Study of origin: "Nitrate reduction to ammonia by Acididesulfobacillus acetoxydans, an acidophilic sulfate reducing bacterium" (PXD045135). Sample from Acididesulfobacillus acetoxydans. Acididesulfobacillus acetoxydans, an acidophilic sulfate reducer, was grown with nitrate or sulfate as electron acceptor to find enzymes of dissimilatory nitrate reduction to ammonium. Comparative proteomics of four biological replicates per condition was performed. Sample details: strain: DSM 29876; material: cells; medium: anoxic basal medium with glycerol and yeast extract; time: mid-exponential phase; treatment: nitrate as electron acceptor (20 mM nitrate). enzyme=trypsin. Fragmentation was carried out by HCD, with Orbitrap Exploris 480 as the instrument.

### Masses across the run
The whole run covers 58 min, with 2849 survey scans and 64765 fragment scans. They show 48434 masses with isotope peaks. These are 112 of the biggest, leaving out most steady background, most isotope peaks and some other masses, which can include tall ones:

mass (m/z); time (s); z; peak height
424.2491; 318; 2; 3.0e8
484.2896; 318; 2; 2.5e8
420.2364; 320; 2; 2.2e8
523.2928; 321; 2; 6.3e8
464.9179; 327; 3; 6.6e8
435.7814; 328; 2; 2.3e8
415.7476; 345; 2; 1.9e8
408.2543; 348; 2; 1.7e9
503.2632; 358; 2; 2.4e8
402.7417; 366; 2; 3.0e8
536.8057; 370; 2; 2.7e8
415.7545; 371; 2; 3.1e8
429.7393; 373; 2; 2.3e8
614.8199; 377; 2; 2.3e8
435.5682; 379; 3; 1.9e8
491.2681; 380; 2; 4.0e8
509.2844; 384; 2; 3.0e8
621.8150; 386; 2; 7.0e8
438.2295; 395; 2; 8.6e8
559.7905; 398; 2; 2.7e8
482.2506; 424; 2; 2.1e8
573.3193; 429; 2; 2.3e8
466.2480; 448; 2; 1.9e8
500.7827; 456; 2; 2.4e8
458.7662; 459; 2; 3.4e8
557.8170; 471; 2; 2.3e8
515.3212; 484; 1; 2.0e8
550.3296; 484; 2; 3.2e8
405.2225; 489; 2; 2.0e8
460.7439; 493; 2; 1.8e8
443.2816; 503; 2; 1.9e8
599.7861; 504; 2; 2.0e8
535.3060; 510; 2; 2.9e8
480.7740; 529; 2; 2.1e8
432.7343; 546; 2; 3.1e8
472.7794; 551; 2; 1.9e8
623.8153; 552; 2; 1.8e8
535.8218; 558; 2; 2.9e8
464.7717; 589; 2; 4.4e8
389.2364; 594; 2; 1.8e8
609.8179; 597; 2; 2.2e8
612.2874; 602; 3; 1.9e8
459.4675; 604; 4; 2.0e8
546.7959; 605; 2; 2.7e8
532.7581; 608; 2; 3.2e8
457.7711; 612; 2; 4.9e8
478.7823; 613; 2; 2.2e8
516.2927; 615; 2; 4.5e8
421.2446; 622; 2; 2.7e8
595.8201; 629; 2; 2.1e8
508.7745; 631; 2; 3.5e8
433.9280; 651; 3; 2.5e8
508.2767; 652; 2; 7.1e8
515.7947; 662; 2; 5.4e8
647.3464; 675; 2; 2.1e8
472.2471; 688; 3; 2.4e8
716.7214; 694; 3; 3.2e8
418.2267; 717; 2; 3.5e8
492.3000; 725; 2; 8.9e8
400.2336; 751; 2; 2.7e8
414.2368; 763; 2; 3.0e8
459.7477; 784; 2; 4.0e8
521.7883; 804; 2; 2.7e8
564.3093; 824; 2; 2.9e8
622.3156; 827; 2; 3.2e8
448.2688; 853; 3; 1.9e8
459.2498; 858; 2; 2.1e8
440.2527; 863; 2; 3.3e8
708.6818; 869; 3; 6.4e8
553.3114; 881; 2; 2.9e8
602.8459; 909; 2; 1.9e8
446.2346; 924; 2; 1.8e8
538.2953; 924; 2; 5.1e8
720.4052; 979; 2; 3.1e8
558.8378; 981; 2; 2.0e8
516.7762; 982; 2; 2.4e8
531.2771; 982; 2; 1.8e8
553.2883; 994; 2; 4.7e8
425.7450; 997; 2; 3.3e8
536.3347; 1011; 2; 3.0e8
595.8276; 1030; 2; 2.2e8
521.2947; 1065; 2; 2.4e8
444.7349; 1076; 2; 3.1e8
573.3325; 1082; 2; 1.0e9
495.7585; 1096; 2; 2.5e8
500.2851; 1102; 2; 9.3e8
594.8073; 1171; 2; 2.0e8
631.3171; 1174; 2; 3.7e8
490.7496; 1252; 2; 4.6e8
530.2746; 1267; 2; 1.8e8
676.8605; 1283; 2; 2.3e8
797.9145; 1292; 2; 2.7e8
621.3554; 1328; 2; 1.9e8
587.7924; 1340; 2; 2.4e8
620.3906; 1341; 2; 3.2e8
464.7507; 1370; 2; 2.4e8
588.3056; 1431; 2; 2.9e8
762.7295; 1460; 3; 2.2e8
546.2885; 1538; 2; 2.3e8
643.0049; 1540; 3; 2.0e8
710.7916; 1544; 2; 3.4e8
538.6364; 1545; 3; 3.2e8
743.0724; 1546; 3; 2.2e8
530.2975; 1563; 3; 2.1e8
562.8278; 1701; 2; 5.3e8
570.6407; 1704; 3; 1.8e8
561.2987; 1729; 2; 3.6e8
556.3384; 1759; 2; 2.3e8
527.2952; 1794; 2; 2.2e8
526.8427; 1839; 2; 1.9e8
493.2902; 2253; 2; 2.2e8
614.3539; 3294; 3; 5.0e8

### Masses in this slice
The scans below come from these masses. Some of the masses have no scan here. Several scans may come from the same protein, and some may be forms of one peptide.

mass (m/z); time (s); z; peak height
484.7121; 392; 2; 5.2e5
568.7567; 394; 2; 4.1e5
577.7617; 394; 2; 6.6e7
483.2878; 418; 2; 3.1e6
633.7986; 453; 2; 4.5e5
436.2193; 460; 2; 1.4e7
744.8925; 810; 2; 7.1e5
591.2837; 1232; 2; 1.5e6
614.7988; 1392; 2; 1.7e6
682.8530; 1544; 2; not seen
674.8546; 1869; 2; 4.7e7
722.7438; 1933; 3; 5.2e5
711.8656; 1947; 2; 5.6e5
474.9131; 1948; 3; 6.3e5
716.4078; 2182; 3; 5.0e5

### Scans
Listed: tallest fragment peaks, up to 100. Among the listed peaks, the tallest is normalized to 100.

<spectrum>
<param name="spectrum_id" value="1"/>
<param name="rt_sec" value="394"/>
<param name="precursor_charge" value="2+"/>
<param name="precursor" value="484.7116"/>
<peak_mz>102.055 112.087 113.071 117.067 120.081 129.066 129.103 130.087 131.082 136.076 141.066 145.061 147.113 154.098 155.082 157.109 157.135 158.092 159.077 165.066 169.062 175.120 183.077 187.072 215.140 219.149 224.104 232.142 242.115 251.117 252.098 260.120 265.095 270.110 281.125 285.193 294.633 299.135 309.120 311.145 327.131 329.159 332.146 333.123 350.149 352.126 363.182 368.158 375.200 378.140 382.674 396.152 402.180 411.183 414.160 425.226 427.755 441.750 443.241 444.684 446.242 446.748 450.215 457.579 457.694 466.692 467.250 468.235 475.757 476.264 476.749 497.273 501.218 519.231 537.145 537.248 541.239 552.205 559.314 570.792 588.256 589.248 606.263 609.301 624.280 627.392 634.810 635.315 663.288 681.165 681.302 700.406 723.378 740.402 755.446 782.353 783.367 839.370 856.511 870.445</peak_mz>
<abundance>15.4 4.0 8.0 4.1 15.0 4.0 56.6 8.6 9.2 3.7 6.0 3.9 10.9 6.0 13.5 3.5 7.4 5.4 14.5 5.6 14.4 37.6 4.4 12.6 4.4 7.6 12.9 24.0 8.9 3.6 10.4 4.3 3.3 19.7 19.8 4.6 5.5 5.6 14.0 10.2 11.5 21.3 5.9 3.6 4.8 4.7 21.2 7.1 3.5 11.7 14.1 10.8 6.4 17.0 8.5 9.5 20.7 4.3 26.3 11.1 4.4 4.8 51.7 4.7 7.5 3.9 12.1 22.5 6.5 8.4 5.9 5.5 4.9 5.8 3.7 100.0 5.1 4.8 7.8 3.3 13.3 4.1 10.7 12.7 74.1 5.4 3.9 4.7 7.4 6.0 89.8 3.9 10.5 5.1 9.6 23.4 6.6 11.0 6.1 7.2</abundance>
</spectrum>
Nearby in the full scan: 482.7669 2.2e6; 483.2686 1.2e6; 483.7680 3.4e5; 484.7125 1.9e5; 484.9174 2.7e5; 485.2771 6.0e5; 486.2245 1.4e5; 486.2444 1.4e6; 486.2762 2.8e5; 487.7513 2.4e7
Fragment ions: 175.120 y_1 +R, 232.142 y_2 +G, 363.182 y_3 +M, 450.215 y_4 +S, 537.248 y_5 +S, 624.280 y_6 +S, 681.302 y_7 +G, 782.353 y_8 +T, 839.370 y_9 +G, 187.072 b_2 +EG, 157.109 y_1-H2O, 158.092 y_1-NH3, 260.120 y_5-H2O++, 663.288 y_7-H2O, 332.146 y_7-H2O++, 382.674 y_8-H2O++, 411.183 y_9-H2O++, 169.062 b_2-H2O, 270.110 b_3-H2O, 327.131 b_4-H2O, 414.160 b_5-H2O, 102.055 a_1, 159.077 a_2, 117.067 internal GS-CO, 145.061 internal GS, 112.087 imm R-NH3
Matches:
* EGTGSSSMGR | 0.99
Source protein: 4Fe-4S ferredoxin, iron-sulphur binding, conserved site (DEACI_1303, A0A8S0X498)

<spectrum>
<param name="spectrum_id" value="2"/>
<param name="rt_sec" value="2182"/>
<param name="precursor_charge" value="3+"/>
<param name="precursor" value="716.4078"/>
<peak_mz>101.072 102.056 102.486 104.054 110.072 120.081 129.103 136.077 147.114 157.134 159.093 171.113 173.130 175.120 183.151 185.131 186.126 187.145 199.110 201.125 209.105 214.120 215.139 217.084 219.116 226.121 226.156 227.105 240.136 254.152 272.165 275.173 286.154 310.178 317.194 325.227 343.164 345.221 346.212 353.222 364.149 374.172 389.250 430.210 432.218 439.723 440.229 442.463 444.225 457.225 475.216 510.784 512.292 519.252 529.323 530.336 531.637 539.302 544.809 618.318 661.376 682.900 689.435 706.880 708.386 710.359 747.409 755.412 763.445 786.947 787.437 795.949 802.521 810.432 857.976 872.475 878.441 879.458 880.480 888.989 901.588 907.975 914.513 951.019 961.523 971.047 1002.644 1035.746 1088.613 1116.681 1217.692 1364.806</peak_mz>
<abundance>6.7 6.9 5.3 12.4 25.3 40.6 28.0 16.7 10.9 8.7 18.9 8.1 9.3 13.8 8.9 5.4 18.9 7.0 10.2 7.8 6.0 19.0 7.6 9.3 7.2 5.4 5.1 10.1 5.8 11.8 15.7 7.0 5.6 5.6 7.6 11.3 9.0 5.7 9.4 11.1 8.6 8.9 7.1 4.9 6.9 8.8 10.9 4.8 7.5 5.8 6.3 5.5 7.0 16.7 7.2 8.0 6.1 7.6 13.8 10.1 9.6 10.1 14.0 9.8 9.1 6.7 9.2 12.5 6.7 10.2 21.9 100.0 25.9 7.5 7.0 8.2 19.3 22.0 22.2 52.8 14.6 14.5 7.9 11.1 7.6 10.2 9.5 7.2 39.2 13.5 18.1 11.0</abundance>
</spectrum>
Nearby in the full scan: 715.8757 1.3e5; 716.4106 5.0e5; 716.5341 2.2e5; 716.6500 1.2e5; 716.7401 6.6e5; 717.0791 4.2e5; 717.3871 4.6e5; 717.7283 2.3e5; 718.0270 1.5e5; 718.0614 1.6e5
Fragment ions: 175.120 y_1 +R, 389.250 y_3 +LT, 689.435 y_6 +ATK, 345.221 y_6++, 802.521 y_7 +L, 901.588 y_8 +V, 1002.644 y_9 +T, 1116.681 y_10 +N, 1364.806 y_12 +FT, 682.900 y_12++, 795.949 y_14++ +PE, 888.989 y_15++ +W, 171.113 b_2 +LG, 272.165 b_3 +T, 186.126 y_3-H2O++, 786.947 y_14-H2O++, 787.437 y_14-NH3++, 880.480 y_15-NH3++, 254.152 b_3-H2O, 353.222 b_4-H2O, 539.302 b_5-H2O, 157.134 internal LA-CO, 173.130 internal TV-CO, 185.131 internal LA, 187.145 internal LT-CO, 199.110 internal PE-CO, 201.125 internal TV, 215.139 internal LT, 227.105 internal PE, 286.154 internal VW, 374.172 internal PEF, 444.225 internal GTVW, 102.056 imm E, 120.081 imm F, 159.093 imm W
Matches:
* LGTVWPEFTNTVLATKLTR | 0.99
Source protein: 4Fe-4S ferredoxin, iron-sulphur binding, conserved site (DEACI_1303, A0A8S0X498)

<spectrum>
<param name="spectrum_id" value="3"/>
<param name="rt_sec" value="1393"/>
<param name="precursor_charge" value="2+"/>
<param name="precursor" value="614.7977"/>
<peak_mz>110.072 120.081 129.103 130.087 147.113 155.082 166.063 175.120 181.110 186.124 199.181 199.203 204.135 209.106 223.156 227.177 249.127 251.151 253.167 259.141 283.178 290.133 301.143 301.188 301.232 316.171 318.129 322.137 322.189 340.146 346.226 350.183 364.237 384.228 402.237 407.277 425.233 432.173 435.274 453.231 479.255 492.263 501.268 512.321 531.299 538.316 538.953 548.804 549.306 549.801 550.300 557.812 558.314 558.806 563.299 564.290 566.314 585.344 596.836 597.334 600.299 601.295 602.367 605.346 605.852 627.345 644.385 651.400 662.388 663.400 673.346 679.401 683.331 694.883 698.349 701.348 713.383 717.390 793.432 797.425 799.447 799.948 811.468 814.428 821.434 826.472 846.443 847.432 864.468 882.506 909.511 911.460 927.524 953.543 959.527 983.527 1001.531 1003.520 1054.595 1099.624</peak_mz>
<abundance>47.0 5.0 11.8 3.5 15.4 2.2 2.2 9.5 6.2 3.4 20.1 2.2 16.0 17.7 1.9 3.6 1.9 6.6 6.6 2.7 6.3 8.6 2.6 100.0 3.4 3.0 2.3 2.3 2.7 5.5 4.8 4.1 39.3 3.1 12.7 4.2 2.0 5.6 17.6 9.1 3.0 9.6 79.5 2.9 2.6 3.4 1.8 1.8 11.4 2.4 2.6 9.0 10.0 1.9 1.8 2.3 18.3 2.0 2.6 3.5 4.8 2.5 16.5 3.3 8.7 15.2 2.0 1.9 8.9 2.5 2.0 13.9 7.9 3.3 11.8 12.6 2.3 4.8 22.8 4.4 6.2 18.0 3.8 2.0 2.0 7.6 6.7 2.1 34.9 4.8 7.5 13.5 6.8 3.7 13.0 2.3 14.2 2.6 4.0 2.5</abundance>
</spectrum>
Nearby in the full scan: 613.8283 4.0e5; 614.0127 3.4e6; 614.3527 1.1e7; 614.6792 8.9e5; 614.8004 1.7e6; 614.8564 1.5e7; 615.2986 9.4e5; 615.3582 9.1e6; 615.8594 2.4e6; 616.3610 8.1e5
Fragment ions: 175.120 y_1 +R, 698.349 y_6, 797.425 y_7 +V, 911.460 y_8 +N, 318.129 b_2 +MW, 432.173 b_3 +N, 290.133 a_2
Matches:
* MWNVATTYSR | 0.90
Source protein: Uroporphyrinogen decarboxylase (DEACI_1975, A0A8S0W7Z3)
Probably co-isolated: LLHAMIFTPGK, charge 2, m/z 614.35; its peaks: 147.113 y_1, 204.135 y_2, 227.177 b_2, 301.188 y_3, 364.237 b_3, 402.237 y_4, 435.274 b_4, 549.306 y_5, 566.314 b_5, 662.388 y_6, 679.401 b_6, 793.432 y_7, 826.472 b_7, 864.468 y_8, 1001.531 y_9

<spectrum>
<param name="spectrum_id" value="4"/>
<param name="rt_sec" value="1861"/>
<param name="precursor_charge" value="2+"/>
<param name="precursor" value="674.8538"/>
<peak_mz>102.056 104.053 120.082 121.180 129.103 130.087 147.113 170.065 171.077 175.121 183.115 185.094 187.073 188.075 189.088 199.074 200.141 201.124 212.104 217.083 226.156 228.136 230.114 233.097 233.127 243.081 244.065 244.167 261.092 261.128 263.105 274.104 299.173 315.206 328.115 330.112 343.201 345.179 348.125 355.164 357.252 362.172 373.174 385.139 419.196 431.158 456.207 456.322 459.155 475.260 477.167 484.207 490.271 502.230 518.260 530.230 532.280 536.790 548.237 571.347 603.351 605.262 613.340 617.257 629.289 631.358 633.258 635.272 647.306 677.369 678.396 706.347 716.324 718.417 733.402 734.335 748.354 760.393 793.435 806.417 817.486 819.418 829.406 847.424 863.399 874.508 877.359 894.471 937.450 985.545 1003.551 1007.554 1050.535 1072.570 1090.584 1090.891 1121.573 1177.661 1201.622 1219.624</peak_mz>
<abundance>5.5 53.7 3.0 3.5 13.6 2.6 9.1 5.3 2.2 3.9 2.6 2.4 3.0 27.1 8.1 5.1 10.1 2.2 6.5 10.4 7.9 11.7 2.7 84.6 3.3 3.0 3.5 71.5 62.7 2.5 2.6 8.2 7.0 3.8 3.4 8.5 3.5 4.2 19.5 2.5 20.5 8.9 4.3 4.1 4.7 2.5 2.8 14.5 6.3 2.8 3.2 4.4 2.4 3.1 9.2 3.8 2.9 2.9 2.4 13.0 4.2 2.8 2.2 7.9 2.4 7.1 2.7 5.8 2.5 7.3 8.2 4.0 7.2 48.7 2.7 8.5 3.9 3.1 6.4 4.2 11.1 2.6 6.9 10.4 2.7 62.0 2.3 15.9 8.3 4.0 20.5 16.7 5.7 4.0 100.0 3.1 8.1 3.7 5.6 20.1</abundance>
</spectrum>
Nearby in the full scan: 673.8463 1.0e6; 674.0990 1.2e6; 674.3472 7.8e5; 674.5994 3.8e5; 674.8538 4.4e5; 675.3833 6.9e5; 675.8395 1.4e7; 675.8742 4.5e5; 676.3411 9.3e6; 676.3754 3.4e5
Fragment ions: 175.121 y_1 +R, 677.369 y_5, 806.417 y_6 +E, 937.450 y_7 +M, 1050.535 y_8 +L, 1121.573 y_9 +A, 228.136 b_2 +NL, 299.173 b_3 +A, 200.141 a_2, 102.056 imm E, 104.053 imm M
Matches:
* NLALMEPYLER | 0.90
Source protein: 4Fe-4S ferredoxin, iron-sulphur binding, conserved site (DEACI_1303, A0A8S0X498)
Probably co-isolated: MESEGVFDVLPK, charge 2, m/z 675.84; its peaks: 147.113 y_1, 244.167 y_2, 261.092 b_2, 348.125 b_3, 357.252 y_3, 456.322 y_4, 477.167 b_4, 571.347 y_5, 633.258 b_6, 718.417 y_6, 817.486 y_7, 874.508 y_8, 1003.551 y_9, 1090.584 y_10, 1219.624 y_11

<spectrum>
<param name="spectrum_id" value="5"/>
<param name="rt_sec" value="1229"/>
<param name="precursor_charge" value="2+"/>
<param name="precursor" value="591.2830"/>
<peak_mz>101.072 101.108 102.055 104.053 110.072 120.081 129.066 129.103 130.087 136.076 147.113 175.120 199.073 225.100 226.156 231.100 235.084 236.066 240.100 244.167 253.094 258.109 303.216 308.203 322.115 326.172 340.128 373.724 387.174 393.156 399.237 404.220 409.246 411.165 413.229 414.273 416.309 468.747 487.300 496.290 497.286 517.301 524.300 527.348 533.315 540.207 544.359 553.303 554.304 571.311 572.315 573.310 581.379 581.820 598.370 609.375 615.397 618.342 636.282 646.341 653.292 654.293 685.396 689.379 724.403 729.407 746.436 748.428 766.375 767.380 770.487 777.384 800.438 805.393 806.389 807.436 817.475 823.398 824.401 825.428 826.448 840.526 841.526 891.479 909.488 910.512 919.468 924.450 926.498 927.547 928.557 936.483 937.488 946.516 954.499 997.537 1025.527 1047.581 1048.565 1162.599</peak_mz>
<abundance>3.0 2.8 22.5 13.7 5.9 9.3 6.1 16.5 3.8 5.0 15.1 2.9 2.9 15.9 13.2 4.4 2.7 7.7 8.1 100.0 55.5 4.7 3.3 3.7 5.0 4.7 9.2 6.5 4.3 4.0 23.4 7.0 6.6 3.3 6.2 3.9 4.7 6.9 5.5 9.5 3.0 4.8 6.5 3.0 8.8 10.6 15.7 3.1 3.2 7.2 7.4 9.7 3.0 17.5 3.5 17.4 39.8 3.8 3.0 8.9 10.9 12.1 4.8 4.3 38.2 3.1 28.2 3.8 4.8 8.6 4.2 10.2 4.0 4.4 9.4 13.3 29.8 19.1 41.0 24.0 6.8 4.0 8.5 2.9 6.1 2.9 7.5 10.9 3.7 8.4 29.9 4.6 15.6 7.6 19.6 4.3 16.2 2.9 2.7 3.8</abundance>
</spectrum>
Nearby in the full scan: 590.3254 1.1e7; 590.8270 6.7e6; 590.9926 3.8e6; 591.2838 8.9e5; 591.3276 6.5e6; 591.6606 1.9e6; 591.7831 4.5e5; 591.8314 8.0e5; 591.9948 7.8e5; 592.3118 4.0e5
Fragment ions: 147.113 y_1 +K, 404.220 y_3 +QE, 517.301 y_4 +L, 646.341 y_5 +E, 777.384 y_6 +M, 924.450 y_7 +F, 258.109 b_2 +EQ, 129.103 y_1-H2O, 130.087 y_1-NH3, 240.100 b_2-H2O, 387.174 b_3-H2O, 102.055 a_1, 101.072 imm Q, 101.108 imm K, 104.053 imm M, 120.081 imm F
Matches:
* EQFMELQEK | 0.90
Source protein: Uroporphyrinogen decarboxylase (DEACI_1975, A0A8S0W7Z3)
Probably co-isolated: RIEPLDTEAMAQIRK, charge 3, m/z 590.99; its peaks: 303.216 y_2, 399.237 b_3, 496.290 b_4, 544.359 y_4, 609.375 b_5, 615.397 y_5, 724.403 b_6, 746.436 y_6, 817.475 y_7, 946.516 y_8, 954.499 b_8, 1025.527 b_9, 1162.599 y_10

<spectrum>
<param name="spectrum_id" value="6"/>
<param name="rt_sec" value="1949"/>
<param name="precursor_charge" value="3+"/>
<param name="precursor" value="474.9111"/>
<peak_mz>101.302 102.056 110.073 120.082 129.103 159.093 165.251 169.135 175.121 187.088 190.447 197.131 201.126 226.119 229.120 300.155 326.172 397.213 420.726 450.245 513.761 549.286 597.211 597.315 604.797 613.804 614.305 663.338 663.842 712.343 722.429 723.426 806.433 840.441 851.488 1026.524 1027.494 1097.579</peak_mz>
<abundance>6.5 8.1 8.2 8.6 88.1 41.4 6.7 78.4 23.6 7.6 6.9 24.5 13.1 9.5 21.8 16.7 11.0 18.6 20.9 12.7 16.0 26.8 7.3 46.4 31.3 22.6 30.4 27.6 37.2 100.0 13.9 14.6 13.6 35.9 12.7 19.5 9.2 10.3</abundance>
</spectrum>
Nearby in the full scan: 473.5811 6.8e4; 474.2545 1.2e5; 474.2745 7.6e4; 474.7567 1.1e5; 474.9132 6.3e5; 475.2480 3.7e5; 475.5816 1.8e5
Fragment ions: 175.121 y_1 +R, 450.245 y_3 +QF, 597.315 y_4 +F, 712.343 y_5 +D, 840.441 y_6 +K, 420.726 y_6++, 1026.524 y_7 +W, 513.761 y_7++, 549.286 y_8++ +A, 613.804 y_9++ +E, 663.338 y_10++ +V, 197.131 b_2 +PV, 326.172 b_3 +E, 397.213 b_4 +A, 604.797 y_9-H2O++, 169.135 a_2, 201.126 internal VE-CO, 229.120 internal VE, 300.155 internal VEA, 102.056 imm E, 120.082 imm F, 159.093 imm W, 614.305 y_9++ iso1, 663.842 y_10++ iso1
Matches:
* PVEAWKDFQFR | 0.99
Source protein: Flagellar Assembly Protein A N-terminal region domain-containing protein (DEACI_0234, A0A8S0WHV0)

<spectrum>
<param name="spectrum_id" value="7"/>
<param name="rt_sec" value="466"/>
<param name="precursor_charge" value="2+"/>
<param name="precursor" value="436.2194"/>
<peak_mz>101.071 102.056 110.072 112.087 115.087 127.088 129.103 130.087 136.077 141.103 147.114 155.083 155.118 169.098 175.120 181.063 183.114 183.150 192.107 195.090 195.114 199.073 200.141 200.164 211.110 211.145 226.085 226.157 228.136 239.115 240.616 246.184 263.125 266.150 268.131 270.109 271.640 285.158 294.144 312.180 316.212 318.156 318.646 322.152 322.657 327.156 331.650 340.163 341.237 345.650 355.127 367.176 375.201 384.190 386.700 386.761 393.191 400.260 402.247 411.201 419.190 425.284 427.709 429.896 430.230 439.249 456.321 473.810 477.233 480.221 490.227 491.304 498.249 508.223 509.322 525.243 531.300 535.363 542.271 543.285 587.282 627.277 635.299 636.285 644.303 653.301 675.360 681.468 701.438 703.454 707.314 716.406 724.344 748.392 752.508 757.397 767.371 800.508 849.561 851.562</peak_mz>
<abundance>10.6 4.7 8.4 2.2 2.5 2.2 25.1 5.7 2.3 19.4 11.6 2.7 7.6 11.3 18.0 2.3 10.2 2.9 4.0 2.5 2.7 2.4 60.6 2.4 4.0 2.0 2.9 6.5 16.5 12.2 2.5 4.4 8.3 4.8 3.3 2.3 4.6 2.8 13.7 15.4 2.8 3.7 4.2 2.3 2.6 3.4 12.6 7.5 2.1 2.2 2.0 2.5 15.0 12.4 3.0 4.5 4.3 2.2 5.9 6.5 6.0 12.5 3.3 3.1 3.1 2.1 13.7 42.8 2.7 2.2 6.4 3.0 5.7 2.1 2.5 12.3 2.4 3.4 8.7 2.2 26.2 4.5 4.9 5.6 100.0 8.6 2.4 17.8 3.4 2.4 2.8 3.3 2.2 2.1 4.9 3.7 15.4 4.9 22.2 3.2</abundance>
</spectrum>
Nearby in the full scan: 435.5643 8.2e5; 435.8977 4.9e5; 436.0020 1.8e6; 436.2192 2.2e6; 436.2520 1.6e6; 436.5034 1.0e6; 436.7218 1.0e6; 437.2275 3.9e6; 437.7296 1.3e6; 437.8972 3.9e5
Fragment ions: 175.120 y_1 +R, 375.201 y_3 +AE, 490.227 y_4 +D, 587.282 y_5 +P, 294.144 y_5++, 644.303 y_6 +G, 322.657 y_6++, 228.136 b_2 +NL, 285.158 b_3 +G, 627.277 y_6-NH3, 211.110 b_2-NH3, 268.131 b_3-NH3, 200.141 a_2, 427.709 p-NH3++, 270.109 internal GPD, 102.056 imm E, 112.087 imm R-NH3
Matches:
* NLGPDAER | 0.99
Source protein: 4Fe-4S ferredoxin, iron-sulphur binding, conserved site (DEACI_1303, A0A8S0X498)

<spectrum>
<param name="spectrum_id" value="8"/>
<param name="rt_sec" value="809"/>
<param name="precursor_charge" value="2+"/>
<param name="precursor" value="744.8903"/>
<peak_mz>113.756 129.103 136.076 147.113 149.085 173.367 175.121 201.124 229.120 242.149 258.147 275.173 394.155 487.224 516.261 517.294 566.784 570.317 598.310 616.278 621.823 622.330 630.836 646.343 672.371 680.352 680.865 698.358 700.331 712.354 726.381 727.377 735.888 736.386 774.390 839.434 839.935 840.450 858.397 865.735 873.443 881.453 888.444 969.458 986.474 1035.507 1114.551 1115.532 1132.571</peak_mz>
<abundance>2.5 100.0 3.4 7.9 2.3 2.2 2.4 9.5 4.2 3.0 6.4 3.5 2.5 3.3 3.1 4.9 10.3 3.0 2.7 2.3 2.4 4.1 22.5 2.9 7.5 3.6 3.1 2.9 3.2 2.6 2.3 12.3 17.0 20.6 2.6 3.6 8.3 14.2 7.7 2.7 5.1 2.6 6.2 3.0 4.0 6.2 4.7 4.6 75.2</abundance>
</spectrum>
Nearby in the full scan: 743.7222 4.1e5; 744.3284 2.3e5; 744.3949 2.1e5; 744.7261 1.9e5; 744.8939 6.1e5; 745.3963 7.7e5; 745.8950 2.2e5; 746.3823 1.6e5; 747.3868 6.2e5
Fragment ions: 147.113 y_1 +K, 275.173 y_2 +Q, 517.294 y_4 +EL, 646.343 y_5 +E, 774.390 y_6 +Q, 888.444 y_7 +N, 1035.507 y_8 +F, 1132.571 y_9 +P, 566.784 y_9++, 630.836 y_10++ +K, 229.120 b_2 +EV, 129.103 y_1-H2O, 258.147 y_2-NH3, 1114.551 y_9-H2O, 1115.532 y_9-NH3, 621.823 y_10-H2O++, 622.330 y_10-NH3++, 698.358 b_6-NH3, 201.124 a_2, 735.888 p-H2O++, 736.386 p-NH3++, 242.149 internal LQ, 616.278 internal PFNQE
Matches:
* EVKPFNQEELQK | 0.99
Source protein: Integrase (DEACI_0319, A0A8S0WQ76)

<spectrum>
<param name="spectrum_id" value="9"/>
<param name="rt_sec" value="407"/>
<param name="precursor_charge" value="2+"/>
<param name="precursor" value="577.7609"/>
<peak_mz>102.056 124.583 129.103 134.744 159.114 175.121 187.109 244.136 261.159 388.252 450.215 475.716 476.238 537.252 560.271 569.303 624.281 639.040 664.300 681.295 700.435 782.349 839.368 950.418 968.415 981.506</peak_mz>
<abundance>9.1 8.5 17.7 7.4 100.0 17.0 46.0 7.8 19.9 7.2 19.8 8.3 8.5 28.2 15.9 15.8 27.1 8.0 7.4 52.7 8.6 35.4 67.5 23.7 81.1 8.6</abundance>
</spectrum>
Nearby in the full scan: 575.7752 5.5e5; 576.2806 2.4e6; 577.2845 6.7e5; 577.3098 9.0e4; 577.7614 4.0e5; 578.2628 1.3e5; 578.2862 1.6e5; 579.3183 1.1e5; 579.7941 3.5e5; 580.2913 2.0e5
Against scan 1, this peptide measures about 186.10 Da heavier. The two peak together, so the shorter may have broken off the longer in the ion source. Recurring here: scan 1's y_1, y_4, y_5, y_6, y_7, y_8 and y_9.
Fragment ions: 175.121 y_1 +R, 450.215 y_4 +SMG, 537.252 y_5 +S, 624.281 y_6 +S, 681.295 y_7 +G, 782.349 y_8 +T, 839.368 y_9 +G, 968.415 y_10 +E, 187.109 b_2 +SV, 950.418 y_10-H2O, 159.114 a_2, 102.056 imm E
Matches:
* SVEGTGSSSMGR | 0.99
Source protein: 4Fe-4S ferredoxin, iron-sulphur binding, conserved site (DEACI_1303, A0A8S0X498)

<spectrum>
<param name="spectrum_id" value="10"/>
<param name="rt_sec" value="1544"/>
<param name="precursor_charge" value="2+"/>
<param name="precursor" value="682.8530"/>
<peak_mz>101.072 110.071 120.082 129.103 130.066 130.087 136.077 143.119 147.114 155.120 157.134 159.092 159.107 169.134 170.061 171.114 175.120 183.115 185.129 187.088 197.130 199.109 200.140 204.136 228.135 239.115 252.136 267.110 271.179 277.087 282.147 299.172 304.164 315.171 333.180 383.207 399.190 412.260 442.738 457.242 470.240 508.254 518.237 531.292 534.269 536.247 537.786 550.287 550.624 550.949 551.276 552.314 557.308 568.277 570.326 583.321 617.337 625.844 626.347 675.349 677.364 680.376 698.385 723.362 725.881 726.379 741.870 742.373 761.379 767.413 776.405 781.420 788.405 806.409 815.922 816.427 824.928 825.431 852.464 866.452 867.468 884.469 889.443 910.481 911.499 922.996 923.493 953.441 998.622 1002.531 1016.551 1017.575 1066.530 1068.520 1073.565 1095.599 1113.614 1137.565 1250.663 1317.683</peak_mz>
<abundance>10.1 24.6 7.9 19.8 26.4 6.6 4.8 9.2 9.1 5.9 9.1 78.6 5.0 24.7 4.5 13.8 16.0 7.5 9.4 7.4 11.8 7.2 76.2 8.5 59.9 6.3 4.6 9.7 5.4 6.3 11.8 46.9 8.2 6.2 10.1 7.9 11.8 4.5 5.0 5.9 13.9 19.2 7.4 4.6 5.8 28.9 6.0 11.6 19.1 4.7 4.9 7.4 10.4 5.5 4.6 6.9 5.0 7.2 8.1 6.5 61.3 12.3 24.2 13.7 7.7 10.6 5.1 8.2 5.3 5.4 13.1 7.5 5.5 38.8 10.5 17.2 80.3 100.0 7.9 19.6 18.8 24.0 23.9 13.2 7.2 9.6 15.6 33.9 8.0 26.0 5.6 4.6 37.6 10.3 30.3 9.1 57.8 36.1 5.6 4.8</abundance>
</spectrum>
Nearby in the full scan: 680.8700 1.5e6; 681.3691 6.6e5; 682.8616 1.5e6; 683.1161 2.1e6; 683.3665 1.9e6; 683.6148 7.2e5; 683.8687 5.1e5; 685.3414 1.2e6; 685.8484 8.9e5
Compared with scan 4, this peptide measures about 16.00 Da heavier. The peaks in common include that scan's b_2, b_3, y_1, y_5 and y_6. Shifted by that mass: that scan's y_7 to 953.441, y_8 to 1066.530, y_9 to 1137.565.
Fragment ions: 175.120 y_1 +R, 304.164 y_2 +E, 677.364 y_5 +PYL, 806.409 y_6 +E, 953.441 y_7 +M[+15.9949], 1066.530 y_8 +L, 1137.565 y_9 +A, 228.135 b_2 +NL, 299.172 b_3 +A, 412.260 b_4 +L, 788.405 y_6-H2O, 889.443 y_7-CH4SO, 1002.531 y_8-CH4SO, 1073.565 y_9-CH4SO, 282.147 b_3-NH3, 200.140 a_2, 271.179 a_3, 136.077 imm Y
Matches:
* NLALM[+15.9949]EPYLER | 0.99
Source protein: 4Fe-4S ferredoxin, iron-sulphur binding, conserved site (DEACI_1303, A0A8S0X498)
Probably co-isolated: LGTQGLQWPVPTAEHPGTKFLHEGK, charge 4, m/z 682.86; its peaks: 147.114 y_1, 171.114 b_2, 204.136 y_2, 333.180 y_3, 457.242 b_5, 470.240 y_4, 570.326 b_6, 583.321 y_5, 698.385 b_7, 884.469 b_8, 1016.551 y_9, 1113.614 y_10, 1250.663 y_11

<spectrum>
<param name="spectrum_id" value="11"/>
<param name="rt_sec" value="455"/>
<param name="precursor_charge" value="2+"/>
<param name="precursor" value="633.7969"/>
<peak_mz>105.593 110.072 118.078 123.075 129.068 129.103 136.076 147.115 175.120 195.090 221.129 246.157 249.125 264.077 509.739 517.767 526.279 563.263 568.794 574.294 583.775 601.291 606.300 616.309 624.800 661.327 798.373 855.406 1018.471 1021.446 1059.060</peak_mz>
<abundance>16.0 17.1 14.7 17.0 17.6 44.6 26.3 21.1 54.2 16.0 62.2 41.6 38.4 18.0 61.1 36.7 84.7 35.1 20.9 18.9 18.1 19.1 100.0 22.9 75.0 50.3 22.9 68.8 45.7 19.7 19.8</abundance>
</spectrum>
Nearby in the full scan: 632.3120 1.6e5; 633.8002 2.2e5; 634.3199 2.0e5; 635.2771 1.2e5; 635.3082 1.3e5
Fragment ions: 175.120 y_1 +R, 246.157 y_2 +A, 574.294 y_5 +QAE, 661.327 y_6 +S, 855.406 y_8 +GH, 1018.471 y_9 +Y, 509.739 y_9++, 249.125 b_2 +TF, 1021.446 b_9, 221.129 a_2, 195.090 internal GH, 110.072 imm H, 136.076 imm Y
Matches:
* TFYGHSQAEAR | 0.99
Source protein: Integrase (DEACI_0319, A0A8S0WQ76)

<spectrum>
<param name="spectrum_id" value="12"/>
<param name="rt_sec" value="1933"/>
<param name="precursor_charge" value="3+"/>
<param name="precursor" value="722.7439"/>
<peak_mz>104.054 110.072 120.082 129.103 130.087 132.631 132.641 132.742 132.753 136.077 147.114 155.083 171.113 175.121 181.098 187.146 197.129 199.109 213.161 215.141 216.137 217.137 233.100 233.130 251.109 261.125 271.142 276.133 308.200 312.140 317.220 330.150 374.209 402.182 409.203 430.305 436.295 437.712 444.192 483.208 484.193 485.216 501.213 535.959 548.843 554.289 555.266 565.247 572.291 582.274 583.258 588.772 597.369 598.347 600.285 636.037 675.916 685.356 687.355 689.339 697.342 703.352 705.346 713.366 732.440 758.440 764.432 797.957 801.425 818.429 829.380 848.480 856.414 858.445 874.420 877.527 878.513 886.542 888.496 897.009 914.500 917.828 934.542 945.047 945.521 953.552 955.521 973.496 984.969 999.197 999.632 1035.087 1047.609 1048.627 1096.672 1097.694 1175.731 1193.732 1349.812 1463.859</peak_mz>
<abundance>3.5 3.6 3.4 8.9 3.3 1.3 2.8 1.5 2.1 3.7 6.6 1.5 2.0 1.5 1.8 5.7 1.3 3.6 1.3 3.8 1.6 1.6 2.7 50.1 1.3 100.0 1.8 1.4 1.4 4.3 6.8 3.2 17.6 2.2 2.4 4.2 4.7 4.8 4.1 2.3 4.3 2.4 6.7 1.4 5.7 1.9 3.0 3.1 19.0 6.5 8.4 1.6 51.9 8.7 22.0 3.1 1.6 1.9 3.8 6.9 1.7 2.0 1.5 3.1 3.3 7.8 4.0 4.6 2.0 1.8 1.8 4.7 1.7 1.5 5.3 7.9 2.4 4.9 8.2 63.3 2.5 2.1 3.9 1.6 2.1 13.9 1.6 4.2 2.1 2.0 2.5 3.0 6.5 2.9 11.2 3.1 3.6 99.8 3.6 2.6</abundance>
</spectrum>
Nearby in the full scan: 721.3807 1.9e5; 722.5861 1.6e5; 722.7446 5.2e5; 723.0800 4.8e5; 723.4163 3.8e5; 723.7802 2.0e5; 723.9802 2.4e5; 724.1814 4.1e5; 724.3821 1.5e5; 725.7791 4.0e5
Fragment ions: -
Matches: no reliable match

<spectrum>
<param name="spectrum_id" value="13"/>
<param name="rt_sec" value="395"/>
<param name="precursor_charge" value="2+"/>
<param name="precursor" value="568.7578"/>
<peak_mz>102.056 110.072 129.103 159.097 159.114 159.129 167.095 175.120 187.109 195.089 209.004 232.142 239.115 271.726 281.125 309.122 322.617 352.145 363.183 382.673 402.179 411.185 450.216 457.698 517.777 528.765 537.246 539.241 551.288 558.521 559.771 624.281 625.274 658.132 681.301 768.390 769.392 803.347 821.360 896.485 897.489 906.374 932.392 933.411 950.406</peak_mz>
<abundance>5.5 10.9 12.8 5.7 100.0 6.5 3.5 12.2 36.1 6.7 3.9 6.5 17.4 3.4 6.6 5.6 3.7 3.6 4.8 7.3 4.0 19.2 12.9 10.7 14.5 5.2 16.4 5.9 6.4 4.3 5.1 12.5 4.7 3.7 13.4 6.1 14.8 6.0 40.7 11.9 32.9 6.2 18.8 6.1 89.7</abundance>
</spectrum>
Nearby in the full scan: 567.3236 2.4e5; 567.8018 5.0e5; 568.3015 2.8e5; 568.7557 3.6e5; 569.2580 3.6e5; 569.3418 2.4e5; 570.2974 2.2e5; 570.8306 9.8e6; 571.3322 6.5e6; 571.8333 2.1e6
Compared with scan 9, the neutral mass is about 18.01 Da lighter. Recurring here: scan 9's b_2, y_1, y_4, y_5, y_6 and y_7. Shifted by that mass: scan 9's y_9 to 821.360, y_10 to 950.406.
Fragment ions: 175.120 y_1 +R, 232.142 y_2 +G, 363.183 y_3 +M, 450.216 y_4 +S, 537.246 y_5 +S, 624.281 y_6 +S, 681.301 y_7 +G, 382.673 y_8++ +T[-18.0106], 821.360 y_9 +G, 411.185 y_9++, 950.406 y_10 +E, 187.109 b_2 +SV, 803.347 y_9-H2O, 402.179 y_9-H2O++, 932.392 y_10-H2O, 159.114 a_2, 102.056 imm E
Matches:
* SVEGT[-18.0106]GSSSMGR | 0.90
Source protein: 4Fe-4S ferredoxin, iron-sulphur binding, conserved site (DEACI_1303, A0A8S0X498)

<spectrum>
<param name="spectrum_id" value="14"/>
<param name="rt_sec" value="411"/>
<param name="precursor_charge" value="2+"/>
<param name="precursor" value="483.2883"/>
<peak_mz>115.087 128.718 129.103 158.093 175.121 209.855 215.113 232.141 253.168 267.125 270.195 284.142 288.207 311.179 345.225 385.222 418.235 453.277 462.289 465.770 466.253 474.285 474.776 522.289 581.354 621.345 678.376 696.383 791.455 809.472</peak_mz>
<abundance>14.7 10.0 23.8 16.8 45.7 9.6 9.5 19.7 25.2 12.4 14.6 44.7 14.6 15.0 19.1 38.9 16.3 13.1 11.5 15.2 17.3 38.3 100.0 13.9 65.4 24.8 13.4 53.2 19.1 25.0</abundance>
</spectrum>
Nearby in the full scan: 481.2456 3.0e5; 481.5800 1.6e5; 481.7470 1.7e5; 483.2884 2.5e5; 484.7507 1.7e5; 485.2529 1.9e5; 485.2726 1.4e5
Fragment ions: 175.121 y_1 +R, 232.141 y_2 +G, 345.225 y_3 +L, 581.354 y_5 +HV, 696.383 y_6 +D, 270.195 b_2 +IR, 385.222 b_3 +D, 621.345 b_5 +HV, 311.179 b_5++, 791.455 b_7 +LG, 158.093 y_1-NH3, 215.113 y_2-NH3, 678.376 y_6-H2O, 418.235 y_7-NH3++, 253.168 b_2-NH3, 474.285 p-H2O++, 474.776 p-NH3++
Matches:
* IRDHVLGR | 0.99
Source protein: 4Fe-4S ferredoxin, iron-sulphur binding, conserved site (DEACI_1303, A0A8S0X498)

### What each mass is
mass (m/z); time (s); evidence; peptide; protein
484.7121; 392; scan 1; EGTGSSSMGR; 4Fe-4S ferredoxin, iron-sulphur binding, conserved site (A0A8S0X498)
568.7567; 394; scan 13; SVEGT[-18.0106]GSSSMGR; 4Fe-4S ferredoxin, iron-sulphur binding, conserved site (A0A8S0X498)
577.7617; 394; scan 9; SVEGTGSSSMGR; 4Fe-4S ferredoxin, iron-sulphur binding, conserved site (A0A8S0X498)
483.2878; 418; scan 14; IRDHVLGR; 4Fe-4S ferredoxin, iron-sulphur binding, conserved site (A0A8S0X498)
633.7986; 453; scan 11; TFYGHSQAEAR; Integrase (A0A8S0WQ76)
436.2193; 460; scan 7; NLGPDAER; 4Fe-4S ferredoxin, iron-sulphur binding, conserved site (A0A8S0X498)
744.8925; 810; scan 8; EVKPFNQEELQK; Integrase (A0A8S0WQ76)
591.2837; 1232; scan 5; EQFMELQEK; Uroporphyrinogen decarboxylase (A0A8S0W7Z3)
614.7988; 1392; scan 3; MWNVATTYSR; Uroporphyrinogen decarboxylase (A0A8S0W7Z3)
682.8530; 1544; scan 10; NLALM[+15.9949]EPYLER; 4Fe-4S ferredoxin, iron-sulphur binding, conserved site (A0A8S0X498)
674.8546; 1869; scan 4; NLALMEPYLER; 4Fe-4S ferredoxin, iron-sulphur binding, conserved site (A0A8S0X498)
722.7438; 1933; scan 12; not assigned; -
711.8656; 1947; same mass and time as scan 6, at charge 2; PVEAWKDFQFR; Flagellar Assembly Protein A N-terminal region domain-containing protein (A0A8S0WHV0)
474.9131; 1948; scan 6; PVEAWKDFQFR; Flagellar Assembly Protein A N-terminal region domain-containing protein (A0A8S0WHV0)
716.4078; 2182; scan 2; LGTVWPEFTNTVLATKLTR; 4Fe-4S ferredoxin, iron-sulphur binding, conserved site (A0A8S0X498)

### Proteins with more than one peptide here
- Scans 1, 2, 4, 7, 9, 10, 13 and 14: 6 peptides of 4Fe-4S ferredoxin, iron-sulphur binding, conserved site (DEACI_1303, A0A8S0X498). These scans cover residues 64-71, 128-135, 142-160, 203-214 and 289-299 of its 472 residues.
- Scans 3 and 5: 2 peptides of Uroporphyrinogen decarboxylase (DEACI_1975, A0A8S0W7Z3). These scans cover residues 140-148 and 355-364 of its 365 residues.
- Scans 8 and 11: 2 peptides of Integrase (DEACI_0319, A0A8S0WQ76). These scans cover residues 42-52 and 179-190 of its 390 residues.